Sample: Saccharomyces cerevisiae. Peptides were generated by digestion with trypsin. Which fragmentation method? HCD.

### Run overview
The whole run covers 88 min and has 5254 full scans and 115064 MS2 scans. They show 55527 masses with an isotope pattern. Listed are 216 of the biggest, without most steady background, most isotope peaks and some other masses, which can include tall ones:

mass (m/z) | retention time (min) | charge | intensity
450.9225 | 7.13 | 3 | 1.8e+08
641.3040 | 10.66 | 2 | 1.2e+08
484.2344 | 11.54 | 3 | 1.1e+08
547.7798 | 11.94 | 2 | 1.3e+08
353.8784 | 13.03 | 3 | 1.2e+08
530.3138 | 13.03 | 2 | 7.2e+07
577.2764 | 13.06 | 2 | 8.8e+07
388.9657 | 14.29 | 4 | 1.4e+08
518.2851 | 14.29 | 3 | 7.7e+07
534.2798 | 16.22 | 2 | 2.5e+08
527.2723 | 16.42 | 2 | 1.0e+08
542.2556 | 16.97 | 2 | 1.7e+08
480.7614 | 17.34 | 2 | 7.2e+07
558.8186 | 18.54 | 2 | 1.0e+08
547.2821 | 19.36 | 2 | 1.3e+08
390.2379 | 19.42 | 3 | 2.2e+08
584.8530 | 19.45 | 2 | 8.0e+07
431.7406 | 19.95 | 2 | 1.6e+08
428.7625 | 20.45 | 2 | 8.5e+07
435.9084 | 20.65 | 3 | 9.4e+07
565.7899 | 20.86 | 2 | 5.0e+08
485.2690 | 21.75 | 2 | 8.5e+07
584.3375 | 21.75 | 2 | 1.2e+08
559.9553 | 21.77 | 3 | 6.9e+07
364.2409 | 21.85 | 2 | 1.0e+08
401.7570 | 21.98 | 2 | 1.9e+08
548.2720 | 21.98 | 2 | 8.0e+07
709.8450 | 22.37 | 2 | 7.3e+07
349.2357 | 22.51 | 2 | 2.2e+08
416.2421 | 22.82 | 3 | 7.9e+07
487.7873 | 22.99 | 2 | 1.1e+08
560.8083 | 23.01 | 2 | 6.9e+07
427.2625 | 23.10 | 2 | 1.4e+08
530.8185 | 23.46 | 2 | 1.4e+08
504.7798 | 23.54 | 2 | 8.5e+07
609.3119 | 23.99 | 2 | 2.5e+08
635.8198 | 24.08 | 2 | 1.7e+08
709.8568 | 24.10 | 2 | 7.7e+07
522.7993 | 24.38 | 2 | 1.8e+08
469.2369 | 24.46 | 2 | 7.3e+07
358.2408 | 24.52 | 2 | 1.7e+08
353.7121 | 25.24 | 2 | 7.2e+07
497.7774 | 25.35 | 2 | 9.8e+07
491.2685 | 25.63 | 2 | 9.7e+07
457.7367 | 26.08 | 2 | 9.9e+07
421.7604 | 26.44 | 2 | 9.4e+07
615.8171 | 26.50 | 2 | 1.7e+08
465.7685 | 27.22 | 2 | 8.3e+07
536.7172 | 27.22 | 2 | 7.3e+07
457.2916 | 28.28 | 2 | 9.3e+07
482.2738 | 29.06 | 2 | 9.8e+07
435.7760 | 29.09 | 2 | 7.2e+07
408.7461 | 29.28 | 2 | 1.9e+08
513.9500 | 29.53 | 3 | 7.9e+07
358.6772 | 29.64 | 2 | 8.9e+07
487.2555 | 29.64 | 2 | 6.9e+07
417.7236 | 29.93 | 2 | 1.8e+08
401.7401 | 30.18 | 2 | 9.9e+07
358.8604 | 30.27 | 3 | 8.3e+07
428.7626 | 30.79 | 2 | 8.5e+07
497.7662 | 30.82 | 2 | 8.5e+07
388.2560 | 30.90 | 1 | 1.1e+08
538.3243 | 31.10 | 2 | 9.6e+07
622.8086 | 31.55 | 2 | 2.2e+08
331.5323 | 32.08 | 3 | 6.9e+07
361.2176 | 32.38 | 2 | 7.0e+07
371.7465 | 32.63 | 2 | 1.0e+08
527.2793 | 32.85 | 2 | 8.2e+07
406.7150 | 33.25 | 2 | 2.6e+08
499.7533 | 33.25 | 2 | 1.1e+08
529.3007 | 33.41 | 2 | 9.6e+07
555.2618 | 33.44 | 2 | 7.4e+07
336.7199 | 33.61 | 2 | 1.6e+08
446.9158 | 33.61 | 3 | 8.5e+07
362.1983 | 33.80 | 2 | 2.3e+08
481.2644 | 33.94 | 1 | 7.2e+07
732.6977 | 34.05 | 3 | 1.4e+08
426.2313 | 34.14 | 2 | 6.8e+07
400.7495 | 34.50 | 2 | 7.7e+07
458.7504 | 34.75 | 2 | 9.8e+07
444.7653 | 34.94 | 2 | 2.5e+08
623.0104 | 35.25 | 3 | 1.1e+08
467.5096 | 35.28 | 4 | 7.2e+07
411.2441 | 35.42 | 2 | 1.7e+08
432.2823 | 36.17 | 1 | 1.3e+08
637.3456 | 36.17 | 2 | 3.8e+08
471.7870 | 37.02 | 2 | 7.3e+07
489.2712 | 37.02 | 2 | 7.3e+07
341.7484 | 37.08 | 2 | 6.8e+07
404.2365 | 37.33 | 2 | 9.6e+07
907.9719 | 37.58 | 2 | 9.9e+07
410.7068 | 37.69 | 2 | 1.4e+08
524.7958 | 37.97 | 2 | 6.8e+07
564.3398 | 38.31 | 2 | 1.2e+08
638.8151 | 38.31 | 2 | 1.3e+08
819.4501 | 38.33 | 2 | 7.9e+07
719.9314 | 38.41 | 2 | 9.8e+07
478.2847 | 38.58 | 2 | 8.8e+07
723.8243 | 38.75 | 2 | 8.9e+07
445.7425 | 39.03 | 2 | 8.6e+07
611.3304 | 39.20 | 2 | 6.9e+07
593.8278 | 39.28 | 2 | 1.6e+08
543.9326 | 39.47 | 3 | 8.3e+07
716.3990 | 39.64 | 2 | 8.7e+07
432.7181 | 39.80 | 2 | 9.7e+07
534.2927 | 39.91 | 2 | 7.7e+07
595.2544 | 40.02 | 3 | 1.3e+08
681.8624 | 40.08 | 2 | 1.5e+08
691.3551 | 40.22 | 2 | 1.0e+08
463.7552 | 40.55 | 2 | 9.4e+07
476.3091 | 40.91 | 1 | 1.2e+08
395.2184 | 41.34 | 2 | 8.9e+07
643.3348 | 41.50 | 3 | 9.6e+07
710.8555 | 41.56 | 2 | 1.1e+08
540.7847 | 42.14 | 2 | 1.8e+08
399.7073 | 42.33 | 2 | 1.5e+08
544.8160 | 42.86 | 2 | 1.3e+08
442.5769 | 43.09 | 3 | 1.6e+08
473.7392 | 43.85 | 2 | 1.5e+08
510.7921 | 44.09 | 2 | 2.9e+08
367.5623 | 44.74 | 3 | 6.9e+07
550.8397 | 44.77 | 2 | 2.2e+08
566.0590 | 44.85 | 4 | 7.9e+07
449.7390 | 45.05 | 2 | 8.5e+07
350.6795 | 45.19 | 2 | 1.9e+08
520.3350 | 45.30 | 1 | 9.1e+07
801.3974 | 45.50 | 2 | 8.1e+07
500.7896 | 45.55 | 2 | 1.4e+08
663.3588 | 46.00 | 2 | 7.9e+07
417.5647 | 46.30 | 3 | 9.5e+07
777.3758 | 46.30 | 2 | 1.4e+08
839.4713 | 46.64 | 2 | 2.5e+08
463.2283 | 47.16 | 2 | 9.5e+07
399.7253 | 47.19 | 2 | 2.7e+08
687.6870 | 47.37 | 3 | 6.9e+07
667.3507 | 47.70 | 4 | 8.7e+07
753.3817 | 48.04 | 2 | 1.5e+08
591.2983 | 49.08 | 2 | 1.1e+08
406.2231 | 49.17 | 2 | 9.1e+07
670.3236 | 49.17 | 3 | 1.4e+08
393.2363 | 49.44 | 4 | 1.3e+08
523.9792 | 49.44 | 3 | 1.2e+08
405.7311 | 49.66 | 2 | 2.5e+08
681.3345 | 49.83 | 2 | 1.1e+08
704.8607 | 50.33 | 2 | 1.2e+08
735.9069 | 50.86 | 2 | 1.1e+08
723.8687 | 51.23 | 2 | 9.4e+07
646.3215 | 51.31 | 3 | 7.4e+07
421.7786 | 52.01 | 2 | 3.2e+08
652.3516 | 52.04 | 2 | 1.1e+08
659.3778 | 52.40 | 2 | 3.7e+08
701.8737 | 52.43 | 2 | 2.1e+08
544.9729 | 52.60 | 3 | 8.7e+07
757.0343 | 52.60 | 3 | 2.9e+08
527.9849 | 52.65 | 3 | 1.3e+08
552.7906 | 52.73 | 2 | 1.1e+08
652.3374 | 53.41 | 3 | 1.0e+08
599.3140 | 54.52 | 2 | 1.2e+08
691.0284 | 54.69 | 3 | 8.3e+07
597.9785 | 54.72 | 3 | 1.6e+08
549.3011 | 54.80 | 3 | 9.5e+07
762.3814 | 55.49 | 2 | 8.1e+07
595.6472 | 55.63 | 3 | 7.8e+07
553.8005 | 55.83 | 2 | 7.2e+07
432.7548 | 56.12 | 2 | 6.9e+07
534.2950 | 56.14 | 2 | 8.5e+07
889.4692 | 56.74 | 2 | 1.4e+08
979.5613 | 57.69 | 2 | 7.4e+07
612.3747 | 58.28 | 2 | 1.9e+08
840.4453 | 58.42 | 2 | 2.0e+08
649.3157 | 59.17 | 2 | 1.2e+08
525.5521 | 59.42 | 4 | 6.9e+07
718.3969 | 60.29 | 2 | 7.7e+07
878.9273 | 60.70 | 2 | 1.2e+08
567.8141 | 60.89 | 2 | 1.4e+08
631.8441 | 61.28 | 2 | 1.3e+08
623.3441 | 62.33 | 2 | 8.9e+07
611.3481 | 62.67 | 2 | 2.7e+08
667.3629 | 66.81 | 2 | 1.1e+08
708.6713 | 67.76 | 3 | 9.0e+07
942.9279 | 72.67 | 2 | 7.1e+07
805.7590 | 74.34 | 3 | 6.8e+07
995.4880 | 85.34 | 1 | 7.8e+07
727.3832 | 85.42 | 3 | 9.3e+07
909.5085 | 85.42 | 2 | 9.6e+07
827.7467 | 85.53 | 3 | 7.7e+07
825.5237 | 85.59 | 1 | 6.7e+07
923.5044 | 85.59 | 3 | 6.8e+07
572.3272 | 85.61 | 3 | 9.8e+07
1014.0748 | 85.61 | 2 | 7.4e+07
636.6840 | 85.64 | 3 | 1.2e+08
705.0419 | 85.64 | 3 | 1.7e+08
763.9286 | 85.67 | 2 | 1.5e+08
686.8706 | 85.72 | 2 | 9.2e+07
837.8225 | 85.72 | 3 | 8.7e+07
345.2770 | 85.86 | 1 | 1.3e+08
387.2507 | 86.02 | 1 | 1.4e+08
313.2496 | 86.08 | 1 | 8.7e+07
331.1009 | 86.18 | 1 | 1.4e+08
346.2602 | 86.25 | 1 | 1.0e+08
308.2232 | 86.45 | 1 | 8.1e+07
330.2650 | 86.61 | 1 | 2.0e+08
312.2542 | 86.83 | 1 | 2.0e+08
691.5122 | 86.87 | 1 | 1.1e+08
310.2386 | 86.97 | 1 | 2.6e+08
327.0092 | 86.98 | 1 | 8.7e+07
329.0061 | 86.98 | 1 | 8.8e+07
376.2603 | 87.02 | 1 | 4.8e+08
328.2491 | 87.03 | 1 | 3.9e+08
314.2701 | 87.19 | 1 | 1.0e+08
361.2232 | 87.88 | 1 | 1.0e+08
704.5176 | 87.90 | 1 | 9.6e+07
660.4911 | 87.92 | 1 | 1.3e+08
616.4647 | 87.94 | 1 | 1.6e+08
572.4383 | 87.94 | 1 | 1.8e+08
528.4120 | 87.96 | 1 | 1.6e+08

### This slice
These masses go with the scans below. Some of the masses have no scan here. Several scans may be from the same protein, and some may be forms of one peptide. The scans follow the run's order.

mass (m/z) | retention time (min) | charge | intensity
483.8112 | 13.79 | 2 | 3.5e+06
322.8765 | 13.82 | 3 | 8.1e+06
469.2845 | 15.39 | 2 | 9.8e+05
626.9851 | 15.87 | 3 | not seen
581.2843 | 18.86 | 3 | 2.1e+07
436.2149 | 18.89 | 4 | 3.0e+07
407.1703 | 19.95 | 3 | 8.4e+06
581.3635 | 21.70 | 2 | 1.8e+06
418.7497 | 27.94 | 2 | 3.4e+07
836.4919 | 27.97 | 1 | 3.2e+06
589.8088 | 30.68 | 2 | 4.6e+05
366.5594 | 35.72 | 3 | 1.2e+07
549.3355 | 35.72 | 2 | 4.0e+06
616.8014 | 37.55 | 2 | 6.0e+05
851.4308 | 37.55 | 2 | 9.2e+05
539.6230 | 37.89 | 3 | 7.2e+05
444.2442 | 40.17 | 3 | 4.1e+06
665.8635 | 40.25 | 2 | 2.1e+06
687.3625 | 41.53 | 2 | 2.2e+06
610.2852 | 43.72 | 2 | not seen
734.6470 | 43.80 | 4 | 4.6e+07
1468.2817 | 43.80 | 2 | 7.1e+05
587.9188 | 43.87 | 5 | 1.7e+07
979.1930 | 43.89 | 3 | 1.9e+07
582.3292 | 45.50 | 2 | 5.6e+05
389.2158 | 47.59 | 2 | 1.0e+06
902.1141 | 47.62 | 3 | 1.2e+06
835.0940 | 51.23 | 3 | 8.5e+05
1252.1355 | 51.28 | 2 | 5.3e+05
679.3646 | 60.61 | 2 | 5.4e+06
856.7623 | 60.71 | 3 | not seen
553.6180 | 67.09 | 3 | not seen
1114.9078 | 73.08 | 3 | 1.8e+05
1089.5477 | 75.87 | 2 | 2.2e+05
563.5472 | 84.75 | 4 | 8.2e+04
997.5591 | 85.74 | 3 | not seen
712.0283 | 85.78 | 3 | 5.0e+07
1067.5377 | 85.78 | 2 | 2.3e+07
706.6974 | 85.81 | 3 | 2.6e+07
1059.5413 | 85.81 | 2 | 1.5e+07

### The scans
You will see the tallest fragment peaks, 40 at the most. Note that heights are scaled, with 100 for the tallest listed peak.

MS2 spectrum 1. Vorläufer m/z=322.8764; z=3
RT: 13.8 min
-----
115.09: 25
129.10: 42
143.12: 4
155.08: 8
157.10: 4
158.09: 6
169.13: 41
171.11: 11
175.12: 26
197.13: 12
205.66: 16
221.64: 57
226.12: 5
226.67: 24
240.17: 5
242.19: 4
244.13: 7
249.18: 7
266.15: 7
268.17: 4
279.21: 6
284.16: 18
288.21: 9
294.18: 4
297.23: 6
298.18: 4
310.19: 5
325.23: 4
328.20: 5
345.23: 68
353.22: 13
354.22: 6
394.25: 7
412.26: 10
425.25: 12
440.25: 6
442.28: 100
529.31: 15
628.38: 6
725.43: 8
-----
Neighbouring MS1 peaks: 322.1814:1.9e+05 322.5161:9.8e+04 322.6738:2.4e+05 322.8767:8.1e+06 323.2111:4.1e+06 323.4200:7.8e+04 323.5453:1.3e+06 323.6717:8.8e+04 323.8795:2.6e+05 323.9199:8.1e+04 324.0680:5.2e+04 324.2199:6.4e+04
Best hit: LKPVSPGLR
Probability correct: 0.98
Annotation:
int. GL-28: 143.12
int. PG: 155.08
y1-17: 158.09
int. PV-28: 169.13
int. GL: 171.11
y1: 175.12
int. PV: 197.13
y4^2+: 221.64
b2: 242.19
int. PVS-18: 266.15
int. PGL: 268.17
int. PVS: 284.16
y2: 288.21
int. KPV: 325.23
y3-17: 328.20
y3: 345.23
y7-18^2+: 354.22
int. KPVS: 412.26
y4-17: 425.25
y4: 442.28
y5: 529.31
y6: 628.38
y7: 725.43

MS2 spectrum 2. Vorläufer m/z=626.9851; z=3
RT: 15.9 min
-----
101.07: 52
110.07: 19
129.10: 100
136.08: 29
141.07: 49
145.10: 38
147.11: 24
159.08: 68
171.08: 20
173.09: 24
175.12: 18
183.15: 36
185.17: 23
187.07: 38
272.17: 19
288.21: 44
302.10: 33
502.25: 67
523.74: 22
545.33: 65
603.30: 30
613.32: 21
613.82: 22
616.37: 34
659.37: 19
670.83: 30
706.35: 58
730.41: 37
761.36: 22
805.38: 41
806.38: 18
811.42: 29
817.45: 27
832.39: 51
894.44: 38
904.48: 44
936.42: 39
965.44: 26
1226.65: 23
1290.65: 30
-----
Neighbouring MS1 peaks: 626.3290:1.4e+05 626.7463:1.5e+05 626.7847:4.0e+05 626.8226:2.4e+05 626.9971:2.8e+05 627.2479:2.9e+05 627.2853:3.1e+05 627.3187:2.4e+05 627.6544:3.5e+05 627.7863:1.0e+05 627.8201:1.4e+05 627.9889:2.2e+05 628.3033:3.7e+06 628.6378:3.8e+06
Best hit: QTSGKPTYSFEYFVPK
Probability correct: 0.20
Next best: FTIKVDGVDGEVELDDK, 0.15
The evidence is split between these peptides.
Annotation under the best match:
a1: 101.07
y1-18: 129.10
imm. Y: 136.08
y1: 147.11
b5: 502.25

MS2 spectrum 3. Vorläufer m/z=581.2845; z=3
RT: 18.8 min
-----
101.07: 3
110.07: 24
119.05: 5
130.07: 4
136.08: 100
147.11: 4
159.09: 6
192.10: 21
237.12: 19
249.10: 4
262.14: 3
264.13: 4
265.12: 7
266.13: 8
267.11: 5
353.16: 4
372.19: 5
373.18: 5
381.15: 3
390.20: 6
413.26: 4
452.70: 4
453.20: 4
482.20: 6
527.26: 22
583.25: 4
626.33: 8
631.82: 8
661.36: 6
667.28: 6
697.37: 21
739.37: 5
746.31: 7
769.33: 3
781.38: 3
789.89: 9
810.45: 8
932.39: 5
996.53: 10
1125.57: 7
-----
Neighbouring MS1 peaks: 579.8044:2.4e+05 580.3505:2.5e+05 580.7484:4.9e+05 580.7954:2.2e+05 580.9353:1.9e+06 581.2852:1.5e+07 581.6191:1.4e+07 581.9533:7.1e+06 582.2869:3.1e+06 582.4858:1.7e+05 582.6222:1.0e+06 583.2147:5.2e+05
Best hit: YTSQHEWIAVHQDK
Probability correct: 0.99
Annotation:
imm. Q: 101.07
imm. H: 110.07
imm. Y: 136.08
y1: 147.11
imm. W: 159.09
a2: 237.12
int. HE-18: 249.10
y2: 262.14
y4^2+: 264.13
b2: 265.12
int. QH: 266.13
int. HE: 267.11
int. SQH: 353.16
y3-18: 372.19
y3-17: 373.18
int. HQD: 381.15
y3: 390.20
int. SQHE: 482.20
y4: 527.26
y5: 626.33
y10^2+: 631.82
y6: 697.37
y12^2+: 739.37
b6: 746.31
y13-17^2+: 781.38
y13^2+: 789.89
y7: 810.45
b7: 932.39
y8: 996.53
y9: 1125.57

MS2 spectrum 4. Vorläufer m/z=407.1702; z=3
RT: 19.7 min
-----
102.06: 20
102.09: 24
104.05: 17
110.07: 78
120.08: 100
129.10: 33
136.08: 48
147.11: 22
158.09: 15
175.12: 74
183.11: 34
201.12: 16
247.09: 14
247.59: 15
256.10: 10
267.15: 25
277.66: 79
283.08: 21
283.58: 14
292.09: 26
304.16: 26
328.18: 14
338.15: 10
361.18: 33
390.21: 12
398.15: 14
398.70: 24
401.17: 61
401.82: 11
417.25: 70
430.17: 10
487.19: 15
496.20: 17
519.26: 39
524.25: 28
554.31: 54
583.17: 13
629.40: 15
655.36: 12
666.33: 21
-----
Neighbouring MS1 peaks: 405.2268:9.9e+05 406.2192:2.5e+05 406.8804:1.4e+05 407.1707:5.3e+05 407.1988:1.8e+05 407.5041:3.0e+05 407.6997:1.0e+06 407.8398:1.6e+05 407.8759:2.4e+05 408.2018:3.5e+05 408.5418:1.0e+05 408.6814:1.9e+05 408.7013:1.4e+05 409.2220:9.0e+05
Best hit: no peptide assigned

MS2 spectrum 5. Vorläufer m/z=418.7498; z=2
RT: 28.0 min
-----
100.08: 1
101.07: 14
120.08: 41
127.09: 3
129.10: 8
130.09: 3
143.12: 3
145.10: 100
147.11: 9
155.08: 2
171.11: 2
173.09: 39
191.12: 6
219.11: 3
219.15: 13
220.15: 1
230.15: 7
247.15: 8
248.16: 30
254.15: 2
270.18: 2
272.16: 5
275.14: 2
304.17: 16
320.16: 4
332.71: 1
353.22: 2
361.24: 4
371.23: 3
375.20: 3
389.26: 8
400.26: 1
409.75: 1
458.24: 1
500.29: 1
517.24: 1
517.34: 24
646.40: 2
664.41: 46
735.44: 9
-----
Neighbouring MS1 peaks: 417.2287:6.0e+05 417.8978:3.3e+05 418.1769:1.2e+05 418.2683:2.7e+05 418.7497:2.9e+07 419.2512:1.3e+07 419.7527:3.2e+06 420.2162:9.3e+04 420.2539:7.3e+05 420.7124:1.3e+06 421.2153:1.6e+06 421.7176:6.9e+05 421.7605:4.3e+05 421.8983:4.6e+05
Best hit: TAFVGITK
Probability correct: 0.99
Annotation:
imm. F: 120.08
y1-18: 129.10
y1-17: 130.09
int. GI-28: 143.12
a2: 145.10
y1: 147.11
b2-18: 155.08
int. GI: 171.11
b2: 173.09
int. AF-28: 191.12
int. AF: 219.11
int. FV-28: 219.15
y2-18: 230.15
int. FV: 247.15
y2: 248.16
int. GIT-18: 254.15
int. VGI: 270.18
int. GIT: 272.16
int. FVG: 304.17
b3: 320.16
y6^2+: 332.71
y3: 361.24
int. VGIT: 371.23
int. AFVG: 375.20
y4-18: 400.26
precursor-18^2+: 409.75
b5-18: 458.24
y5: 517.34
y6-18: 646.40
y6: 664.41
y7: 735.44

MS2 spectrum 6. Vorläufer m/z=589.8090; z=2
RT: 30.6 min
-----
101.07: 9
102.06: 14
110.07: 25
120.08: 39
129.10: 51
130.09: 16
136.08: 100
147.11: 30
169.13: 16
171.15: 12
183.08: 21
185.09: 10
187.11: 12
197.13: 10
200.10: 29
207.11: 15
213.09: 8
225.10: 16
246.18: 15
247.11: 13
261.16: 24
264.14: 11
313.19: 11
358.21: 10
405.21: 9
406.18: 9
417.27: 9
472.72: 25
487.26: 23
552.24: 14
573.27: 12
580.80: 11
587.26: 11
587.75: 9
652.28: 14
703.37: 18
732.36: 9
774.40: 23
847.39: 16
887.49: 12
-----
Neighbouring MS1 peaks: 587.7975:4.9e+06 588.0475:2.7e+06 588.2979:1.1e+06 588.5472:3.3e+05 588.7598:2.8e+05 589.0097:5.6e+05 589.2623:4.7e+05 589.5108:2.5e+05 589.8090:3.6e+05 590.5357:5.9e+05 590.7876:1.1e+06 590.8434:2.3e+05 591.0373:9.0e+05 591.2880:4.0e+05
Best hit: QYLADVQDVK
Probability correct: 0.99
Annotation:
a1: 101.07
y1-18: 129.10
y1-17: 130.09
imm. Y: 136.08
y1: 147.11
y2: 246.18
a2: 264.14
b3: 405.21
b5-18: 573.27
precursor-18^2+: 580.80
y6: 703.37
y7: 774.40
y8: 887.49

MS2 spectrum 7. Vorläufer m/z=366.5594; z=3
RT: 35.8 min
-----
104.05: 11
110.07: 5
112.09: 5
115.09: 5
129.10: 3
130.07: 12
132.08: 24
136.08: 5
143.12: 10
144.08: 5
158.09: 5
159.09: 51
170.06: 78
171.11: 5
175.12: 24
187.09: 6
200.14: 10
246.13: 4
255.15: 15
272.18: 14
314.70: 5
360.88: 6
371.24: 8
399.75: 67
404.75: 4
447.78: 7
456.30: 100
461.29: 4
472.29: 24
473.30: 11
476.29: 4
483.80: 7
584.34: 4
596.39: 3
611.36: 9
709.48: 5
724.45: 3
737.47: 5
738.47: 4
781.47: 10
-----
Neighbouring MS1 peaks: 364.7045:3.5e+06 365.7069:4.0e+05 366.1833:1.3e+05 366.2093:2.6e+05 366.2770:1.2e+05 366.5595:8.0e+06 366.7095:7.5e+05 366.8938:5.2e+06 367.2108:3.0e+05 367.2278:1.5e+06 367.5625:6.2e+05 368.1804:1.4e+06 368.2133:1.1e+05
Best hit: WLGIRPTVR
Probability correct: 0.99
Annotation:
imm. R-17: 112.09
int. LG-28: 143.12
y1-17: 158.09
imm. W: 159.09
int. LG: 171.11
y1: 175.12
a2: 272.18
y5^2+: 314.70
precursor-17^3+: 360.88
y6^2+: 371.24
y7^2+: 399.75
y8-17^2+: 447.78
y8^2+: 456.30
y4: 472.29
y5-17: 611.36
y6-17: 724.45
y7-17: 781.47

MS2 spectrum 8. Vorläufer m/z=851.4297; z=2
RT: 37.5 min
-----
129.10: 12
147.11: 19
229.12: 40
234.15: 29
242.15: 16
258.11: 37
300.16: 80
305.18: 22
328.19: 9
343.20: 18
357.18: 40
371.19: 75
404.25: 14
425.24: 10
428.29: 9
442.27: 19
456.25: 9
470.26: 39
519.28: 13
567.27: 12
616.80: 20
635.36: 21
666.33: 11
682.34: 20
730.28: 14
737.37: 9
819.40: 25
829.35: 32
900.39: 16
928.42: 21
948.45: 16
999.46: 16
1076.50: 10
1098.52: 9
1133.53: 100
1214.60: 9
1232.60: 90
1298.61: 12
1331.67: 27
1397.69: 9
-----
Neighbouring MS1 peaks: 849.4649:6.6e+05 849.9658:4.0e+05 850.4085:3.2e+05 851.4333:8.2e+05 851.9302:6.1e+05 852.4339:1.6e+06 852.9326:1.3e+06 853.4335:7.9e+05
Best hit: LDAAVVGQEHYDVASK
Probability correct: 0.99
Annotation:
y1-18: 129.10
y1: 147.11
b2: 229.12
y2: 234.15
int. AAV: 242.15
int. QE: 258.11
b3: 300.16
y3: 305.18
a4: 343.20
int. DAAV: 357.18
b4: 371.19
y4: 404.25
a5: 442.27
b5: 470.26
y5: 519.28
y10^2+: 567.27
y11^2+: 616.80
y12^2+: 666.33
y6: 682.34
y14^2+: 737.37
y7: 819.40
y8: 948.45
y9: 1076.50
y10: 1133.53
y11-18: 1214.60
y11: 1232.60
b12: 1298.61
y12: 1331.67
b13: 1397.69

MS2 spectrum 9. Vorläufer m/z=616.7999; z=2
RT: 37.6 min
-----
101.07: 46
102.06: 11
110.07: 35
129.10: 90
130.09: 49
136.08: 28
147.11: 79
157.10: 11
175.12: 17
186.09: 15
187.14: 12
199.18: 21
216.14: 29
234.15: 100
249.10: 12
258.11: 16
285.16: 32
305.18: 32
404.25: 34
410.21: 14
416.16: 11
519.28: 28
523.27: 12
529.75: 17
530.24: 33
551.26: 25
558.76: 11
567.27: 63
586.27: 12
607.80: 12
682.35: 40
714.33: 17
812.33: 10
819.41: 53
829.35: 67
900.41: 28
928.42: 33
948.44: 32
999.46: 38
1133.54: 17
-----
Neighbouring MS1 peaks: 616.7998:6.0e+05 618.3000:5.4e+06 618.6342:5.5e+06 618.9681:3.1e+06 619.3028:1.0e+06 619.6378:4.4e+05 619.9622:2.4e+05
Against scan 8, the neutral mass is about 469.26 Da lighter. The two peak together, so the shorter may have broken off the longer in the ion source. Recurring here: that scan's y2, y3, y4, y5, y6, y7, y8 and y10^2+. Moved by the same mass: scan 8's b12 to 829.35 (b7 here), b13 to 928.42 (b8 here).
Best hit: VGQEHYDVASK
Probability correct: 0.99
Annotation:
imm. Q: 101.07
imm. E: 102.06
imm. H: 110.07
a2: 129.10
y1-17: 130.09
imm. Y: 136.08
y1: 147.11
b2: 157.10
int. GQ: 186.09
y2-18: 216.14
y2: 234.15
int. QE: 258.11
b3: 285.16
y3: 305.18
y4: 404.25
y7^2+: 410.21
int. HYD: 416.16
y5: 519.28
a5: 523.27
y9-18^2+: 529.75
y9-17^2+: 530.24
b5: 551.26
y10-17^2+: 558.76
y10^2+: 567.27
y6: 682.35
b6: 714.33
b7-17: 812.33
y7: 819.41
b7: 829.35
b8: 928.42
y8: 948.44
b9: 999.46

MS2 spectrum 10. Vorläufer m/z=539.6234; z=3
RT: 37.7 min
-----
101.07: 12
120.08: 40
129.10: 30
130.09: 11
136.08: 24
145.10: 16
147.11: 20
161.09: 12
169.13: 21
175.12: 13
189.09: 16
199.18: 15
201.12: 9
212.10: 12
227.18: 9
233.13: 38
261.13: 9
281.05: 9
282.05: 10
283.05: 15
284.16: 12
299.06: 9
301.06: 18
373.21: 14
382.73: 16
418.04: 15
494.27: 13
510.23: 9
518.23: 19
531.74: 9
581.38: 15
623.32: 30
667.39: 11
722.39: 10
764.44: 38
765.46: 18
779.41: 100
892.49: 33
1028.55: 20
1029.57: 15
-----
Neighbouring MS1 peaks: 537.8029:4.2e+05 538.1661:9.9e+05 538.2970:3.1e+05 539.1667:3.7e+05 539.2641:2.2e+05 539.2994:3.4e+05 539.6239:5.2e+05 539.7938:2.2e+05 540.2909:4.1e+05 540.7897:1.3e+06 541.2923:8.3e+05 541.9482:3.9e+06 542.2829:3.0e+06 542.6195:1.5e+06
Best hit: M(ox)IASAVTYPHEILR
Probability correct: 0.75
Next best: MVASTVTYPHEILR, 0.15
The evidence is split between these peptides.
Annotation under the best match:
imm. Y: 136.08
y1: 175.12
a2: 233.13
b2: 261.13
y6^2+: 382.73
y5: 667.39
y6: 764.44
y8: 1028.55

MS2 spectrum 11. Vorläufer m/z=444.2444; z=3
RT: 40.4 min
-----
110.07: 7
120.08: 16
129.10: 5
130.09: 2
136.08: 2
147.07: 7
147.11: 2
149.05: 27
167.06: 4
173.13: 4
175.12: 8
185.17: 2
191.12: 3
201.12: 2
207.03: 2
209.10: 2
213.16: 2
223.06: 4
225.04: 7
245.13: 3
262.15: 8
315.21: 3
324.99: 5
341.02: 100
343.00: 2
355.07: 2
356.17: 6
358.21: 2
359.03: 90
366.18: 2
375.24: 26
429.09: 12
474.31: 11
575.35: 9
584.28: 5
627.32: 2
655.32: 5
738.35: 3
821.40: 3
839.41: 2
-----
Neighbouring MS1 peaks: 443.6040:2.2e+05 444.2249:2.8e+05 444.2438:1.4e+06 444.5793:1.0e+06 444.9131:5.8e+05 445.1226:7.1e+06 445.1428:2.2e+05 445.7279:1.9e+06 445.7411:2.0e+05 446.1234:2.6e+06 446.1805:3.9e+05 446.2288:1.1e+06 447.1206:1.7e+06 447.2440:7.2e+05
Best hit: FAHLDATTVLSR
Probability correct: 0.99
Annotation:
imm. H: 110.07
imm. F: 120.08
y1: 175.12
a2: 191.12
y2-17: 245.13
y2: 262.15
b3: 356.17
y3-17: 358.21
int. HLD: 366.18
y3: 375.24
y4: 474.31
y5: 575.35
b5: 584.28
b6: 655.32
b7-18: 738.35
b8-18: 839.41

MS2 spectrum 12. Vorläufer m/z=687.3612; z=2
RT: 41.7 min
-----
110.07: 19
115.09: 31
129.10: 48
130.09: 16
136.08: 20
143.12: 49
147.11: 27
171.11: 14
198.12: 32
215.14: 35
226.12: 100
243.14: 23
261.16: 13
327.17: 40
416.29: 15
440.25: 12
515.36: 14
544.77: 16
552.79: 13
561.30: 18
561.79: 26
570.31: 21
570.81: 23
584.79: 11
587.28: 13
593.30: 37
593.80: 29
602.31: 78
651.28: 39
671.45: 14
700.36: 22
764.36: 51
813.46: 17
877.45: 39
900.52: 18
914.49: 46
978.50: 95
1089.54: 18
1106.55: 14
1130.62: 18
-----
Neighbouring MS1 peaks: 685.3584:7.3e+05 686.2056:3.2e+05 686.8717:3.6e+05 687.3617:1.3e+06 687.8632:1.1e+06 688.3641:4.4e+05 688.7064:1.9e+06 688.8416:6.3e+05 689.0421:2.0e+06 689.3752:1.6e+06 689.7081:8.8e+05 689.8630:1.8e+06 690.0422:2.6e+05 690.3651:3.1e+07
Best hit: GIPQTLLNEM(ox)GGK
Probability correct: 0.99
Annotation:
y1-18: 129.10
y1-17: 130.09
a2: 143.12
y1: 147.11
b2: 171.11
int. PQ-28: 198.12
int. TL: 215.14
int. PQ: 226.12
y3: 261.16
int. PQT: 327.17
int. IPQT: 440.25
y10-18^2+: 544.77
y11-64^2+: 570.31
y11-64^2+ isotope: 570.81
y6-64: 587.28
y11-18^2+: 593.30
y11-17^2+: 593.80
y11^2+: 602.31
y6: 651.28
y7-64: 700.36
y7: 764.36
y8: 877.45
y9-64: 914.49
y9: 978.50
y10-17: 1089.54
y10: 1106.55
Likely also present: LETENDGVVGLVK/2 at m/z 686.87, with b2 243.14, y4 416.29, y5 515.36, y7 671.45, y9 900.52

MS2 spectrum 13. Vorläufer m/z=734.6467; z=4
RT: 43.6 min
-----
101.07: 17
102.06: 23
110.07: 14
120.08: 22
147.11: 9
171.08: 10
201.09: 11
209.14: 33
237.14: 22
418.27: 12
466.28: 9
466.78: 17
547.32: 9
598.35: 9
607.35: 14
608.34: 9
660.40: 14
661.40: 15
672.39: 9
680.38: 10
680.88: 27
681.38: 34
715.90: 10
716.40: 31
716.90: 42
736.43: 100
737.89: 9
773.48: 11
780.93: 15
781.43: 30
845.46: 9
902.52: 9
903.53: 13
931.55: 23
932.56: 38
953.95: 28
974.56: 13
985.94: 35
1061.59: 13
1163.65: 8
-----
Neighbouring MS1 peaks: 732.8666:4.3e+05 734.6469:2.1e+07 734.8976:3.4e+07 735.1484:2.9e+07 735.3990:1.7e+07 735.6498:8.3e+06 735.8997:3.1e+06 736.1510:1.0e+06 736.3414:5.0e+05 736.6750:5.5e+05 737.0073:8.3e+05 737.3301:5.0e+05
Best hit: LRKPIHADPPSFAEQSTSAEILETGIK
Probability correct: 0.90
Annotation:
imm. Q: 101.07
imm. E: 102.06
imm. H: 110.07
imm. F: 120.08
y1: 147.11
y4: 418.27
b8^2+: 466.28
y5: 547.32
y6: 660.40
b12^2+: 680.38
b13^2+: 715.90
y7: 773.48
y8: 902.52
b8: 931.55

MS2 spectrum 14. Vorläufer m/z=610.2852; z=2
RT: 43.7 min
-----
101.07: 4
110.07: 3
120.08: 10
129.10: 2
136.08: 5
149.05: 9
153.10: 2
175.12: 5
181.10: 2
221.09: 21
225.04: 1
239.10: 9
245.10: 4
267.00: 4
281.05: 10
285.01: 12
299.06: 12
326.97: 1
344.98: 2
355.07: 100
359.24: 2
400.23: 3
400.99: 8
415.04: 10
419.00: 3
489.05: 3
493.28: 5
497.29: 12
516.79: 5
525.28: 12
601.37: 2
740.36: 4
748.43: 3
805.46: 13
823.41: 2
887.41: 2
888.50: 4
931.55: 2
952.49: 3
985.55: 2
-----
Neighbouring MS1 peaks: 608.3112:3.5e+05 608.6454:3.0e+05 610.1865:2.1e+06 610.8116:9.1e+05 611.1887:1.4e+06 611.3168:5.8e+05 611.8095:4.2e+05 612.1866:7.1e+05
Best hit: FGQM(ox)NEPPGAR
Probability correct: 0.80
Annotation:
imm. Q: 101.07
imm. F: 120.08
y1: 175.12
y4: 400.23
y5: 497.29
y7: 740.36
y8-64: 823.41
y8: 887.41

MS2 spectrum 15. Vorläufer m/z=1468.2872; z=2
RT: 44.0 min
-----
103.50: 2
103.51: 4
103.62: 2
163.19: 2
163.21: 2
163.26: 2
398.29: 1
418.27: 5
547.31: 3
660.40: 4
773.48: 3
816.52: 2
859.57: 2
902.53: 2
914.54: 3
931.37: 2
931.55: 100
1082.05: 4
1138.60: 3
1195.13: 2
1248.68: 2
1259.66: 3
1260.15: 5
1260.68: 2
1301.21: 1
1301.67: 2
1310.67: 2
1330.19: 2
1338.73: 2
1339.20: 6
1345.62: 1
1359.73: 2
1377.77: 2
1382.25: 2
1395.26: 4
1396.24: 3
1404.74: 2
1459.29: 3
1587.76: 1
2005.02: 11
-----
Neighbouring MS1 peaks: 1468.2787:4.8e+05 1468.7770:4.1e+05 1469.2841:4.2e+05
Same neutral mass as scan 13, in a different charge state and at about the same time. Shared peaks include scan 13's b8, y4, y5, y6, y7 and y8.
Best hit: LRKPIHADPPSFAEQSTSAEILETGIK
Probability correct: 0.90
Annotation:
b3: 398.29
y4: 418.27
y5: 547.31
y6: 660.40
y7: 773.48
b7: 816.52
y8: 902.53
b8-17: 914.54
b8: 931.55
b20^2+: 1082.05
b21^2+: 1138.60
b22^2+: 1195.13
y12: 1248.68
b23^2+: 1259.66
b23^2+ isotope: 1260.15
b24-17^2+: 1301.67
b25-17^2+: 1330.19
precursor-18^2+: 1459.29
y19: 2005.02

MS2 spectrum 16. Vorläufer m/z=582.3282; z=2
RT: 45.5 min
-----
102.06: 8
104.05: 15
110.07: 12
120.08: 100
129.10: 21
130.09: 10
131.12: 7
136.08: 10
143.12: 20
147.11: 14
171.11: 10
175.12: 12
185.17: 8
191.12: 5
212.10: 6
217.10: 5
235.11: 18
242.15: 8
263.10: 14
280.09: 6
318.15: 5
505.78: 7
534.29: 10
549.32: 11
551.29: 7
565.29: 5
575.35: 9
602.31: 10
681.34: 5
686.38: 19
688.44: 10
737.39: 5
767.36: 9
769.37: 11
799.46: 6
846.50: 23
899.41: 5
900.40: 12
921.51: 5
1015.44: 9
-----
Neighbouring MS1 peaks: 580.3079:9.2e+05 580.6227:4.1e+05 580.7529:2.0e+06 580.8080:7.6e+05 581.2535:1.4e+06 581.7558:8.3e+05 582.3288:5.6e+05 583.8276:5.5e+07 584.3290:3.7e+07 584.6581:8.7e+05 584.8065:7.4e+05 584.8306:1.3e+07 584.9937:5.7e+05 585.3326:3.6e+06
Best hit: GIM(ox)GTLSTIVR
Probability correct: 0.99
Annotation:
imm. M: 104.05
a2: 143.12
b2: 171.11
y1: 175.12
b3: 318.15
y5: 575.35
y6: 688.44
y8: 846.50

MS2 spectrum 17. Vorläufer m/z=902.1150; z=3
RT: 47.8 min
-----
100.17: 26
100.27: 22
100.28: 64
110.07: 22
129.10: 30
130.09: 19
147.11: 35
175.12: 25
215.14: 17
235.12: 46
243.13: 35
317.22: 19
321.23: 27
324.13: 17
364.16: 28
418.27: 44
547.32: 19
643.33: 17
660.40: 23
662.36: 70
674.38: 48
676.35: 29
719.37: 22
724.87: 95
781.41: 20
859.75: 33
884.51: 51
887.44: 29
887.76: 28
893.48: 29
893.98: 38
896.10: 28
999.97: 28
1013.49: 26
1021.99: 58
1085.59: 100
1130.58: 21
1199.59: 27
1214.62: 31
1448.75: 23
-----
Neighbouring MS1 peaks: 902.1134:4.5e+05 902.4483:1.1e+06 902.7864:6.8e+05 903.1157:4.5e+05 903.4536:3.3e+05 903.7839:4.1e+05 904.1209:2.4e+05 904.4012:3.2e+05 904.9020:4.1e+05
Best hit: KPIHADPPSFAEQSTSAEILETGIK and a calcium ion in place of two protons (+37.947 Da), position not fixed by the fragments
Probability correct: 0.40
Annotation:
imm. H: 110.07
y1-18: 129.10
y1-17: 130.09
y1: 147.11
y3: 317.22
b3-18: 321.23
int. HAD: 324.13
y4: 418.27
y5: 547.32
y6: 660.40
b6: 662.36
precursor-18^3+: 896.10
y19-17^2+: 1013.49
y19^2+: 1021.99
y11: 1199.59

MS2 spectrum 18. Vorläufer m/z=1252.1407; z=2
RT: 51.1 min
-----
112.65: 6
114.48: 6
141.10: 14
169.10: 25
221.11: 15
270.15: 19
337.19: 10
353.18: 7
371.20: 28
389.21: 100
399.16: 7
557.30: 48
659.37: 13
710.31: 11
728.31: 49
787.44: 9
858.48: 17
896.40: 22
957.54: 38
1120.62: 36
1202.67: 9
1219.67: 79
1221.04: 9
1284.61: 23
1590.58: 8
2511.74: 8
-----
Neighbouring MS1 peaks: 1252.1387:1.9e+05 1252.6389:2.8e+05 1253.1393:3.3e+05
Best hit: KGSVTSVQAVYVPADDLTDPAPATT
Probability correct: 0.90
Annotation:
b2-17: 169.10
y2: 221.11
int. PAT: 270.15
int. PAPA: 337.19
y4-18: 371.20
y4: 389.21
int. PADD: 399.16
y6: 557.30
b7: 659.37
b8: 787.44
b9: 858.48
b10: 957.54
b12: 1219.67
y13: 1284.61

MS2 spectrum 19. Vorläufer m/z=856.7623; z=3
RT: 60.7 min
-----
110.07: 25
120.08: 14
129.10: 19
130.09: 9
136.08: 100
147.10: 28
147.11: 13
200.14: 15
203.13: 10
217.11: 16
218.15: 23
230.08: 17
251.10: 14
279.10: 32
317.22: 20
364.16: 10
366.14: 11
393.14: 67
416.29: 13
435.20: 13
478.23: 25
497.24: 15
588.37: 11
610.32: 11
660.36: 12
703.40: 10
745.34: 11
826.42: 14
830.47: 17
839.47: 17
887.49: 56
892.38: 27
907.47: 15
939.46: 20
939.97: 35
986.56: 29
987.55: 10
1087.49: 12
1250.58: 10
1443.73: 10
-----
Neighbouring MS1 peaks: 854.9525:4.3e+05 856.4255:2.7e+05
Best hit: GKYDNIPEHAFYM(ox)VGGIEDVVAK
Probability correct: 0.90
Annotation:
imm. H: 110.07
imm. F: 120.08
y1-18: 129.10
y1-17: 130.09
imm. Y: 136.08
y1: 147.11
y2-18: 200.14
y2: 218.15
int. DN: 230.08
int. YD-28: 251.10
int. YD: 279.10
y3: 317.22
int. PEH: 364.16
int. YDN: 393.14
y4: 416.29
int. PEHA: 435.20
y6: 660.36
int. PEHAFY: 745.34
y15^2+: 826.42
y8: 830.47
y9: 887.49
y17^2+: 939.46
y17^2+ isotope: 939.97
y10: 986.56
y13: 1443.73

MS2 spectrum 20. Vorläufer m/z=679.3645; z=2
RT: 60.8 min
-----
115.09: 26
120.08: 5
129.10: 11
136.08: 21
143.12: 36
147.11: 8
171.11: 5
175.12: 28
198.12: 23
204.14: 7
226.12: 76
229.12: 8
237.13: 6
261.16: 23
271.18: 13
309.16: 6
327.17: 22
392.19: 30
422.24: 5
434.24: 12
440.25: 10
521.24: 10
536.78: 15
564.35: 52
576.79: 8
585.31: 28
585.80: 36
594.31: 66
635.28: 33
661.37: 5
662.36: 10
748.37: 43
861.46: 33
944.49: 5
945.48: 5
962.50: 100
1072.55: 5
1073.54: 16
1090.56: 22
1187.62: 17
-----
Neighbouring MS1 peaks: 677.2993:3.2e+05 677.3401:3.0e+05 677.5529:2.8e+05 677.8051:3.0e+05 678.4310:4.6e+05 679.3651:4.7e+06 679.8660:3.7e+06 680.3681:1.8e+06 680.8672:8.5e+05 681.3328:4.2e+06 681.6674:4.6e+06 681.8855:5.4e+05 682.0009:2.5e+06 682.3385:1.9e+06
Against scan 12, this peptide measures about 15.99 Da lighter. Recurring here: scan 12's b2, y1 and y3. Moved by the same mass: scan 12's y6 to 635.28, y7 to 748.37, y8 to 861.46, y9 to 962.50, y10 to 1090.56.
Best hit: GIPQTLLNEMGGK
Probability correct: 0.99
Annotation:
y1-18: 129.10
a2: 143.12
y1: 147.11
b2: 171.11
int. PQ-28: 198.12
y2: 204.14
int. PQ: 226.12
y3: 261.16
int. PQT-18: 309.16
int. PQT: 327.17
int. IPQT: 440.25
y5: 521.24
y10-18^2+: 536.78
y11-18^2+: 585.31
y11-17^2+: 585.80
y11^2+: 594.31
y6: 635.28
y7: 748.37
y8: 861.46
y9-18: 944.49
y9-17: 945.48
y9: 962.50
y10-18: 1072.55
y10-17: 1073.54
y10: 1090.56
y11: 1187.62

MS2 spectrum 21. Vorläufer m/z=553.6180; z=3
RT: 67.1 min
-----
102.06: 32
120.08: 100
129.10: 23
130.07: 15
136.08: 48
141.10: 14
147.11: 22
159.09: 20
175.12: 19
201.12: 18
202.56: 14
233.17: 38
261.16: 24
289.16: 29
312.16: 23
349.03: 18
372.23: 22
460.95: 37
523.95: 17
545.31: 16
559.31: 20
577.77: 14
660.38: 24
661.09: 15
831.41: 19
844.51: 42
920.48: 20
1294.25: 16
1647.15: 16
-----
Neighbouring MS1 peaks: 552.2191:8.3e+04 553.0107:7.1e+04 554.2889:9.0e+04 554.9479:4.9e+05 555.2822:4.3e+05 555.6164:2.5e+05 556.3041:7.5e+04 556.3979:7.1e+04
Best hit: none found

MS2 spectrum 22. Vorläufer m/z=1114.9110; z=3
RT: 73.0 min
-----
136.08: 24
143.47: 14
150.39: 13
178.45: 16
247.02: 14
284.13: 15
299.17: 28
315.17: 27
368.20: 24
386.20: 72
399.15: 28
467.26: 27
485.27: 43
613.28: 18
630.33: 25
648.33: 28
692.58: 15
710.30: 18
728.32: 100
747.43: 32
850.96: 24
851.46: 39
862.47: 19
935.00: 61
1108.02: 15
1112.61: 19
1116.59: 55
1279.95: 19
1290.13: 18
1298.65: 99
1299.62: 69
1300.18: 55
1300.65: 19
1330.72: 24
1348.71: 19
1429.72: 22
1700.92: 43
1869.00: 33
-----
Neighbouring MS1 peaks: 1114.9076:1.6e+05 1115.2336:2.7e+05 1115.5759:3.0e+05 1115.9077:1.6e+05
Best hit: SVQAVYVPADDLTDPAPATTFAHLDATTVLSR
Probability correct: 0.90
Annotation:
imm. Y: 136.08
int. PAD: 284.13
int. VQA: 299.17
b3: 315.17
b4-18: 368.20
b4: 386.20
int. PADD: 399.15
b5-18: 467.26
b5: 485.27
int. PADDLT: 613.28
b6-18: 630.33
b6: 648.33
y7: 747.43
y16^2+: 850.96
y16^2+ isotope: 851.46
y8: 862.47
y18^2+: 935.00
y10: 1112.61
b25-17^2+: 1290.13
b25^2+: 1298.65
y12: 1330.72
y27^2+: 1429.72
y16: 1700.92
y18: 1869.00

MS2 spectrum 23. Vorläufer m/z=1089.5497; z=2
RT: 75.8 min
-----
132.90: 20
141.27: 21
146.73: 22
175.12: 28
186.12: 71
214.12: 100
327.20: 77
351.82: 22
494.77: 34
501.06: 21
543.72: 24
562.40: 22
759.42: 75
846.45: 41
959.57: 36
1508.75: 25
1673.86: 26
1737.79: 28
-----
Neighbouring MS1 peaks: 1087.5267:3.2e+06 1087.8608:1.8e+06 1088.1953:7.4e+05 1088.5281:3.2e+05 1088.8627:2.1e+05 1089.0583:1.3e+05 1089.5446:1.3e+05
Best hit: NVILDGSDFQELSPINM(ox)LR as its M+1 isotope
Probability correct: 0.85
Next best: NVILDGSDFQ(deam)ELSPINM(ox)LR, 0.05
Either deamidation, or the instrument picked a heavier isotope.
Annotation under the best match:
y1: 175.12
a2: 186.12
b2: 214.12
b3: 327.20
y6: 759.42
y7: 846.45
y15: 1737.79

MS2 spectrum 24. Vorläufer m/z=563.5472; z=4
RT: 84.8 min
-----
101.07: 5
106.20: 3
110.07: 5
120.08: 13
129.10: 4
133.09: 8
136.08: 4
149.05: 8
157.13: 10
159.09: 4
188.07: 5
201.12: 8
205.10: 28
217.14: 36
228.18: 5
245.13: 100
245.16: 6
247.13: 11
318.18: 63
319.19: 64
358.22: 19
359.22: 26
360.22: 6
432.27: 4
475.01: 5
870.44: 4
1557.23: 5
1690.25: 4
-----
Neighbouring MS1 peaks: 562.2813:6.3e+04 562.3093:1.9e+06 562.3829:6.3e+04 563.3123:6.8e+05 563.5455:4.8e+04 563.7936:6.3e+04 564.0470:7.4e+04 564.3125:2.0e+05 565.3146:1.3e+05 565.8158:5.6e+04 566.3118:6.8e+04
Best hit: not identified

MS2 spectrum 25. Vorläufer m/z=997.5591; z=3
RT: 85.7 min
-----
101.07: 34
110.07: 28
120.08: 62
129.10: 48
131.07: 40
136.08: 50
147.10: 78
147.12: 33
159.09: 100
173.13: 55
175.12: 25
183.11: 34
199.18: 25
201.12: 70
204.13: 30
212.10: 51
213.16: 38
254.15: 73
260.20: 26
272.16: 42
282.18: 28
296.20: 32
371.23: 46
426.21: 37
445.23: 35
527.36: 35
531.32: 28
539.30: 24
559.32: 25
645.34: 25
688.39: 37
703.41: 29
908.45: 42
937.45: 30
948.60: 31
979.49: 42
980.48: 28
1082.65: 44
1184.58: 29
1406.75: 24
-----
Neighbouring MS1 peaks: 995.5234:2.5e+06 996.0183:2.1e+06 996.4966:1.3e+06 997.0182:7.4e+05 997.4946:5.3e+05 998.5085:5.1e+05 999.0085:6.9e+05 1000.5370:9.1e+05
Best hit: VTAVIGAIVDVHFEQSELPAILN(deam)ALEIK
Probability correct: 0.80
Annotation:
imm. Q: 101.07
imm. H: 110.07
imm. F: 120.08
y1-18: 129.10
y1: 147.12
a2: 173.13
b2-18: 183.11
b2: 201.12
b3-18: 254.15
y2: 260.20
b3: 272.16
int. LPA: 282.18
b4: 371.23
y6: 688.39
y10: 1082.65

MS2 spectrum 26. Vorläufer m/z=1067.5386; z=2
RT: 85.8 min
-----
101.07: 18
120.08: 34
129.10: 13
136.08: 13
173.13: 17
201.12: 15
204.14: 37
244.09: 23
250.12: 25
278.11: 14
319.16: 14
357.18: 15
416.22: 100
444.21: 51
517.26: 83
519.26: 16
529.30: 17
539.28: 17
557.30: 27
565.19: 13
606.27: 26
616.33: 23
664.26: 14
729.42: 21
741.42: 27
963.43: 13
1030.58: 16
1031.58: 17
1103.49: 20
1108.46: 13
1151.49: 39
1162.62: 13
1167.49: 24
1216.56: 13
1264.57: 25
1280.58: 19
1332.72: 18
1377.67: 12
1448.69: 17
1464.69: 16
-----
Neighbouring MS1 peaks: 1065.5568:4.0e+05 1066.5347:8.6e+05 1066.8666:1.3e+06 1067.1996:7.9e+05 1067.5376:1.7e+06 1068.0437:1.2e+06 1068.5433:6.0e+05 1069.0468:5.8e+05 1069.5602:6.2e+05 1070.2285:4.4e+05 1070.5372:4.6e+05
Best hit: SLQDIIAILGM(ox)DELSEQDK
Probability correct: 0.99
Annotation:
imm. Q: 101.07
y1-18: 129.10
a2: 173.13
b2: 201.12
int. LQD: 357.18
a4: 416.22
b4: 444.21
a5: 529.30
b5-18: 539.28
b5: 557.30
y5: 606.27
b7: 741.42
y8: 963.43
y10-64: 1103.49
y10: 1167.49
y11: 1280.58
y13: 1464.69

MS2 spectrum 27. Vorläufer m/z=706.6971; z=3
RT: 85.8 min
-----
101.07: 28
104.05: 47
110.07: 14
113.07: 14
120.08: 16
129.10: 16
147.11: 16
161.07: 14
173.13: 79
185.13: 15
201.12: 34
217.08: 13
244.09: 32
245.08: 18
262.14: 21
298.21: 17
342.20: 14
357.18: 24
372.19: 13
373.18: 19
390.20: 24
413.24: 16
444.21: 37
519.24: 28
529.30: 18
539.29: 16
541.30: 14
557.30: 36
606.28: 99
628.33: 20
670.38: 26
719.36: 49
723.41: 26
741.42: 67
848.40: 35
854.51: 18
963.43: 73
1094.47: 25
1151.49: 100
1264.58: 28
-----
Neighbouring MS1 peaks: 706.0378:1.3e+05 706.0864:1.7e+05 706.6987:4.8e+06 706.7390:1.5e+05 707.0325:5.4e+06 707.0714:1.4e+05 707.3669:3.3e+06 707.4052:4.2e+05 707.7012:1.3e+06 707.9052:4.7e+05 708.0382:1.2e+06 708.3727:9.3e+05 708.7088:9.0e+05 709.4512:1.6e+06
Compared with scan 26, this peptide measures about 15.99 Da lighter. Shared peaks include that scan's b2, b4, b5, b7, y5 and y8. Shifted by that mass: scan 26's y10 to 1151.49, y11 to 1264.58.
Best hit: SLQDIIAILGMDELSEQDK
Probability correct: 0.99
Annotation:
imm. Q: 101.07
imm. M: 104.05
y1-18: 129.10
y1: 147.11
a2: 173.13
int. IA: 185.13
b2: 201.12
int. SE: 217.08
int. QD: 244.09
int. DE: 245.08
y2: 262.14
int. IIA: 298.21
int. DII: 342.20
int. LQD: 357.18
y3-18: 372.19
y3-17: 373.18
y3: 390.20
int. DIIA: 413.24
b4: 444.21
y4: 519.24
a5: 529.30
b5-18: 539.29
b5: 557.30
y5: 606.28
b6: 670.38
y6: 719.36
b7-18: 723.41
b7: 741.42
y7: 848.40
b8: 854.51
y8: 963.43
y9: 1094.47
y10: 1151.49
y11: 1264.58

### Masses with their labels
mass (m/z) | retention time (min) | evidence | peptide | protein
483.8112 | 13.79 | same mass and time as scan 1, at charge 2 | LKPVSPGLR | RML2
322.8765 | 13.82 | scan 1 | LKPVSPGLR | RML2
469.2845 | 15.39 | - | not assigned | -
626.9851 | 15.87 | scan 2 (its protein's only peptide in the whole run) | QTSGKPTYSFEYFVPK (only a guess) | MET13, if the peptide is right (rests on one peptide)
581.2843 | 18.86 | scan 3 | YTSQHEWIAVHQDK | GCV3
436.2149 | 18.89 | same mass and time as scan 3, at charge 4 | YTSQHEWIAVHQDK | GCV3
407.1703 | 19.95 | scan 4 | not assigned | -
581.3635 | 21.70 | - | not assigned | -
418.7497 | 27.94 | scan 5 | TAFVGITK | GCV3
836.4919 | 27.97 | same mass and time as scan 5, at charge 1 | TAFVGITK | GCV3
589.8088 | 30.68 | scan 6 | QYLADVQDVK | YDR514C
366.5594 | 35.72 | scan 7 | WLGIRPTVR | RML2
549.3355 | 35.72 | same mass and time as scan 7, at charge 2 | WLGIRPTVR | RML2
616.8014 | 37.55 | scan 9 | VGQEHYDVASK | ATP2
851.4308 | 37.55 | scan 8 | LDAAVVGQEHYDVASK | ATP2
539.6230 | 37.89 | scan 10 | M(ox)IASAVTYPHEILR (uncertain) | YIA6, if the peptide is right
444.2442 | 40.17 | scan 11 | FAHLDATTVLSR | ATP2
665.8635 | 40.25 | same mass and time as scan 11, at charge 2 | FAHLDATTVLSR | ATP2
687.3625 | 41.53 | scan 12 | GIPQTLLNEM(ox)GGK | RML2
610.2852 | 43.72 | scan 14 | FGQM(ox)NEPPGAR (uncertain) | ATP2, if the peptide is right
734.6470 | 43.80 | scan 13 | LRKPIHADPPSFAEQSTSAEILETGIK | ATP2
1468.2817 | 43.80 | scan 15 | LRKPIHADPPSFAEQSTSAEILETGIK | ATP2
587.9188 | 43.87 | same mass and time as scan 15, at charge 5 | LRKPIHADPPSFAEQSTSAEILETGIK | ATP2
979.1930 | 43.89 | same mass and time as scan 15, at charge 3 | LRKPIHADPPSFAEQSTSAEILETGIK | ATP2
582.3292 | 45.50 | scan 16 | GIM(ox)GTLSTIVR | YIA6
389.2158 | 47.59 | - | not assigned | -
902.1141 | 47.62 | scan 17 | KPIHADPPSFAEQSTSAEILETGIK and a calcium ion in place of two protons (+37.947 Da), position not fixed by the fragments (only a guess) | ATP2, if the peptide is right
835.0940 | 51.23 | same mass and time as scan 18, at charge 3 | KGSVTSVQAVYVPADDLTDPAPATT | ATP2
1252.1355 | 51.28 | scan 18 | KGSVTSVQAVYVPADDLTDPAPATT | ATP2
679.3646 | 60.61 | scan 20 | GIPQTLLNEMGGK | RML2
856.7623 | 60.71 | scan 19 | GKYDNIPEHAFYM(ox)VGGIEDVVAK | ATP2
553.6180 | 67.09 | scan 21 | not assigned | -
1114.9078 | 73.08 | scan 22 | SVQAVYVPADDLTDPAPATTFAHLDATTVLSR | ATP2
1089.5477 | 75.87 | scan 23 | NVILDGSDFQELSPINM(ox)LR as its M+1 isotope | MDM34
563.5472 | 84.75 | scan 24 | not assigned | -
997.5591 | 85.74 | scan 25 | VTAVIGAIVDVHFEQSELPAILN(deam)ALEIK (uncertain) | ATP2, if the peptide is right
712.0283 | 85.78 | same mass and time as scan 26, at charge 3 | SLQDIIAILGM(ox)DELSEQDK | ATP2
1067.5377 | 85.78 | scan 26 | SLQDIIAILGM(ox)DELSEQDK | ATP2
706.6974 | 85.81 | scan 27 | SLQDIIAILGMDELSEQDK | ATP2
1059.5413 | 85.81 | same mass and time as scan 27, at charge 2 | SLQDIIAILGMDELSEQDK | ATP2

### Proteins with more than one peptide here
- Scans 1, 7, 12 and 20: 3 peptides of Large ribosomal subunit protein uL2m (RML2, P32611). These scans cover residues 96-104, 212-224 and 326-334 of its 393 residues.
- Scans 3 and 5: 2 peptides of Glycine cleavage system H protein, mitochondrial (GCV3, P39726). These scans cover residues 47-68 of its 170 residues.
- Scans 8, 9, 11, 13, 15, 18, 19, 22, 26 and 27: 8 peptides of ATP synthase subunit beta, mitochondrial (ATP2, P00830). These scans cover residues 146-172, 334-370, 391-406, 416-434 and 480-502 of its 511 residues. Scans 14, 17 and 25 may belong here too.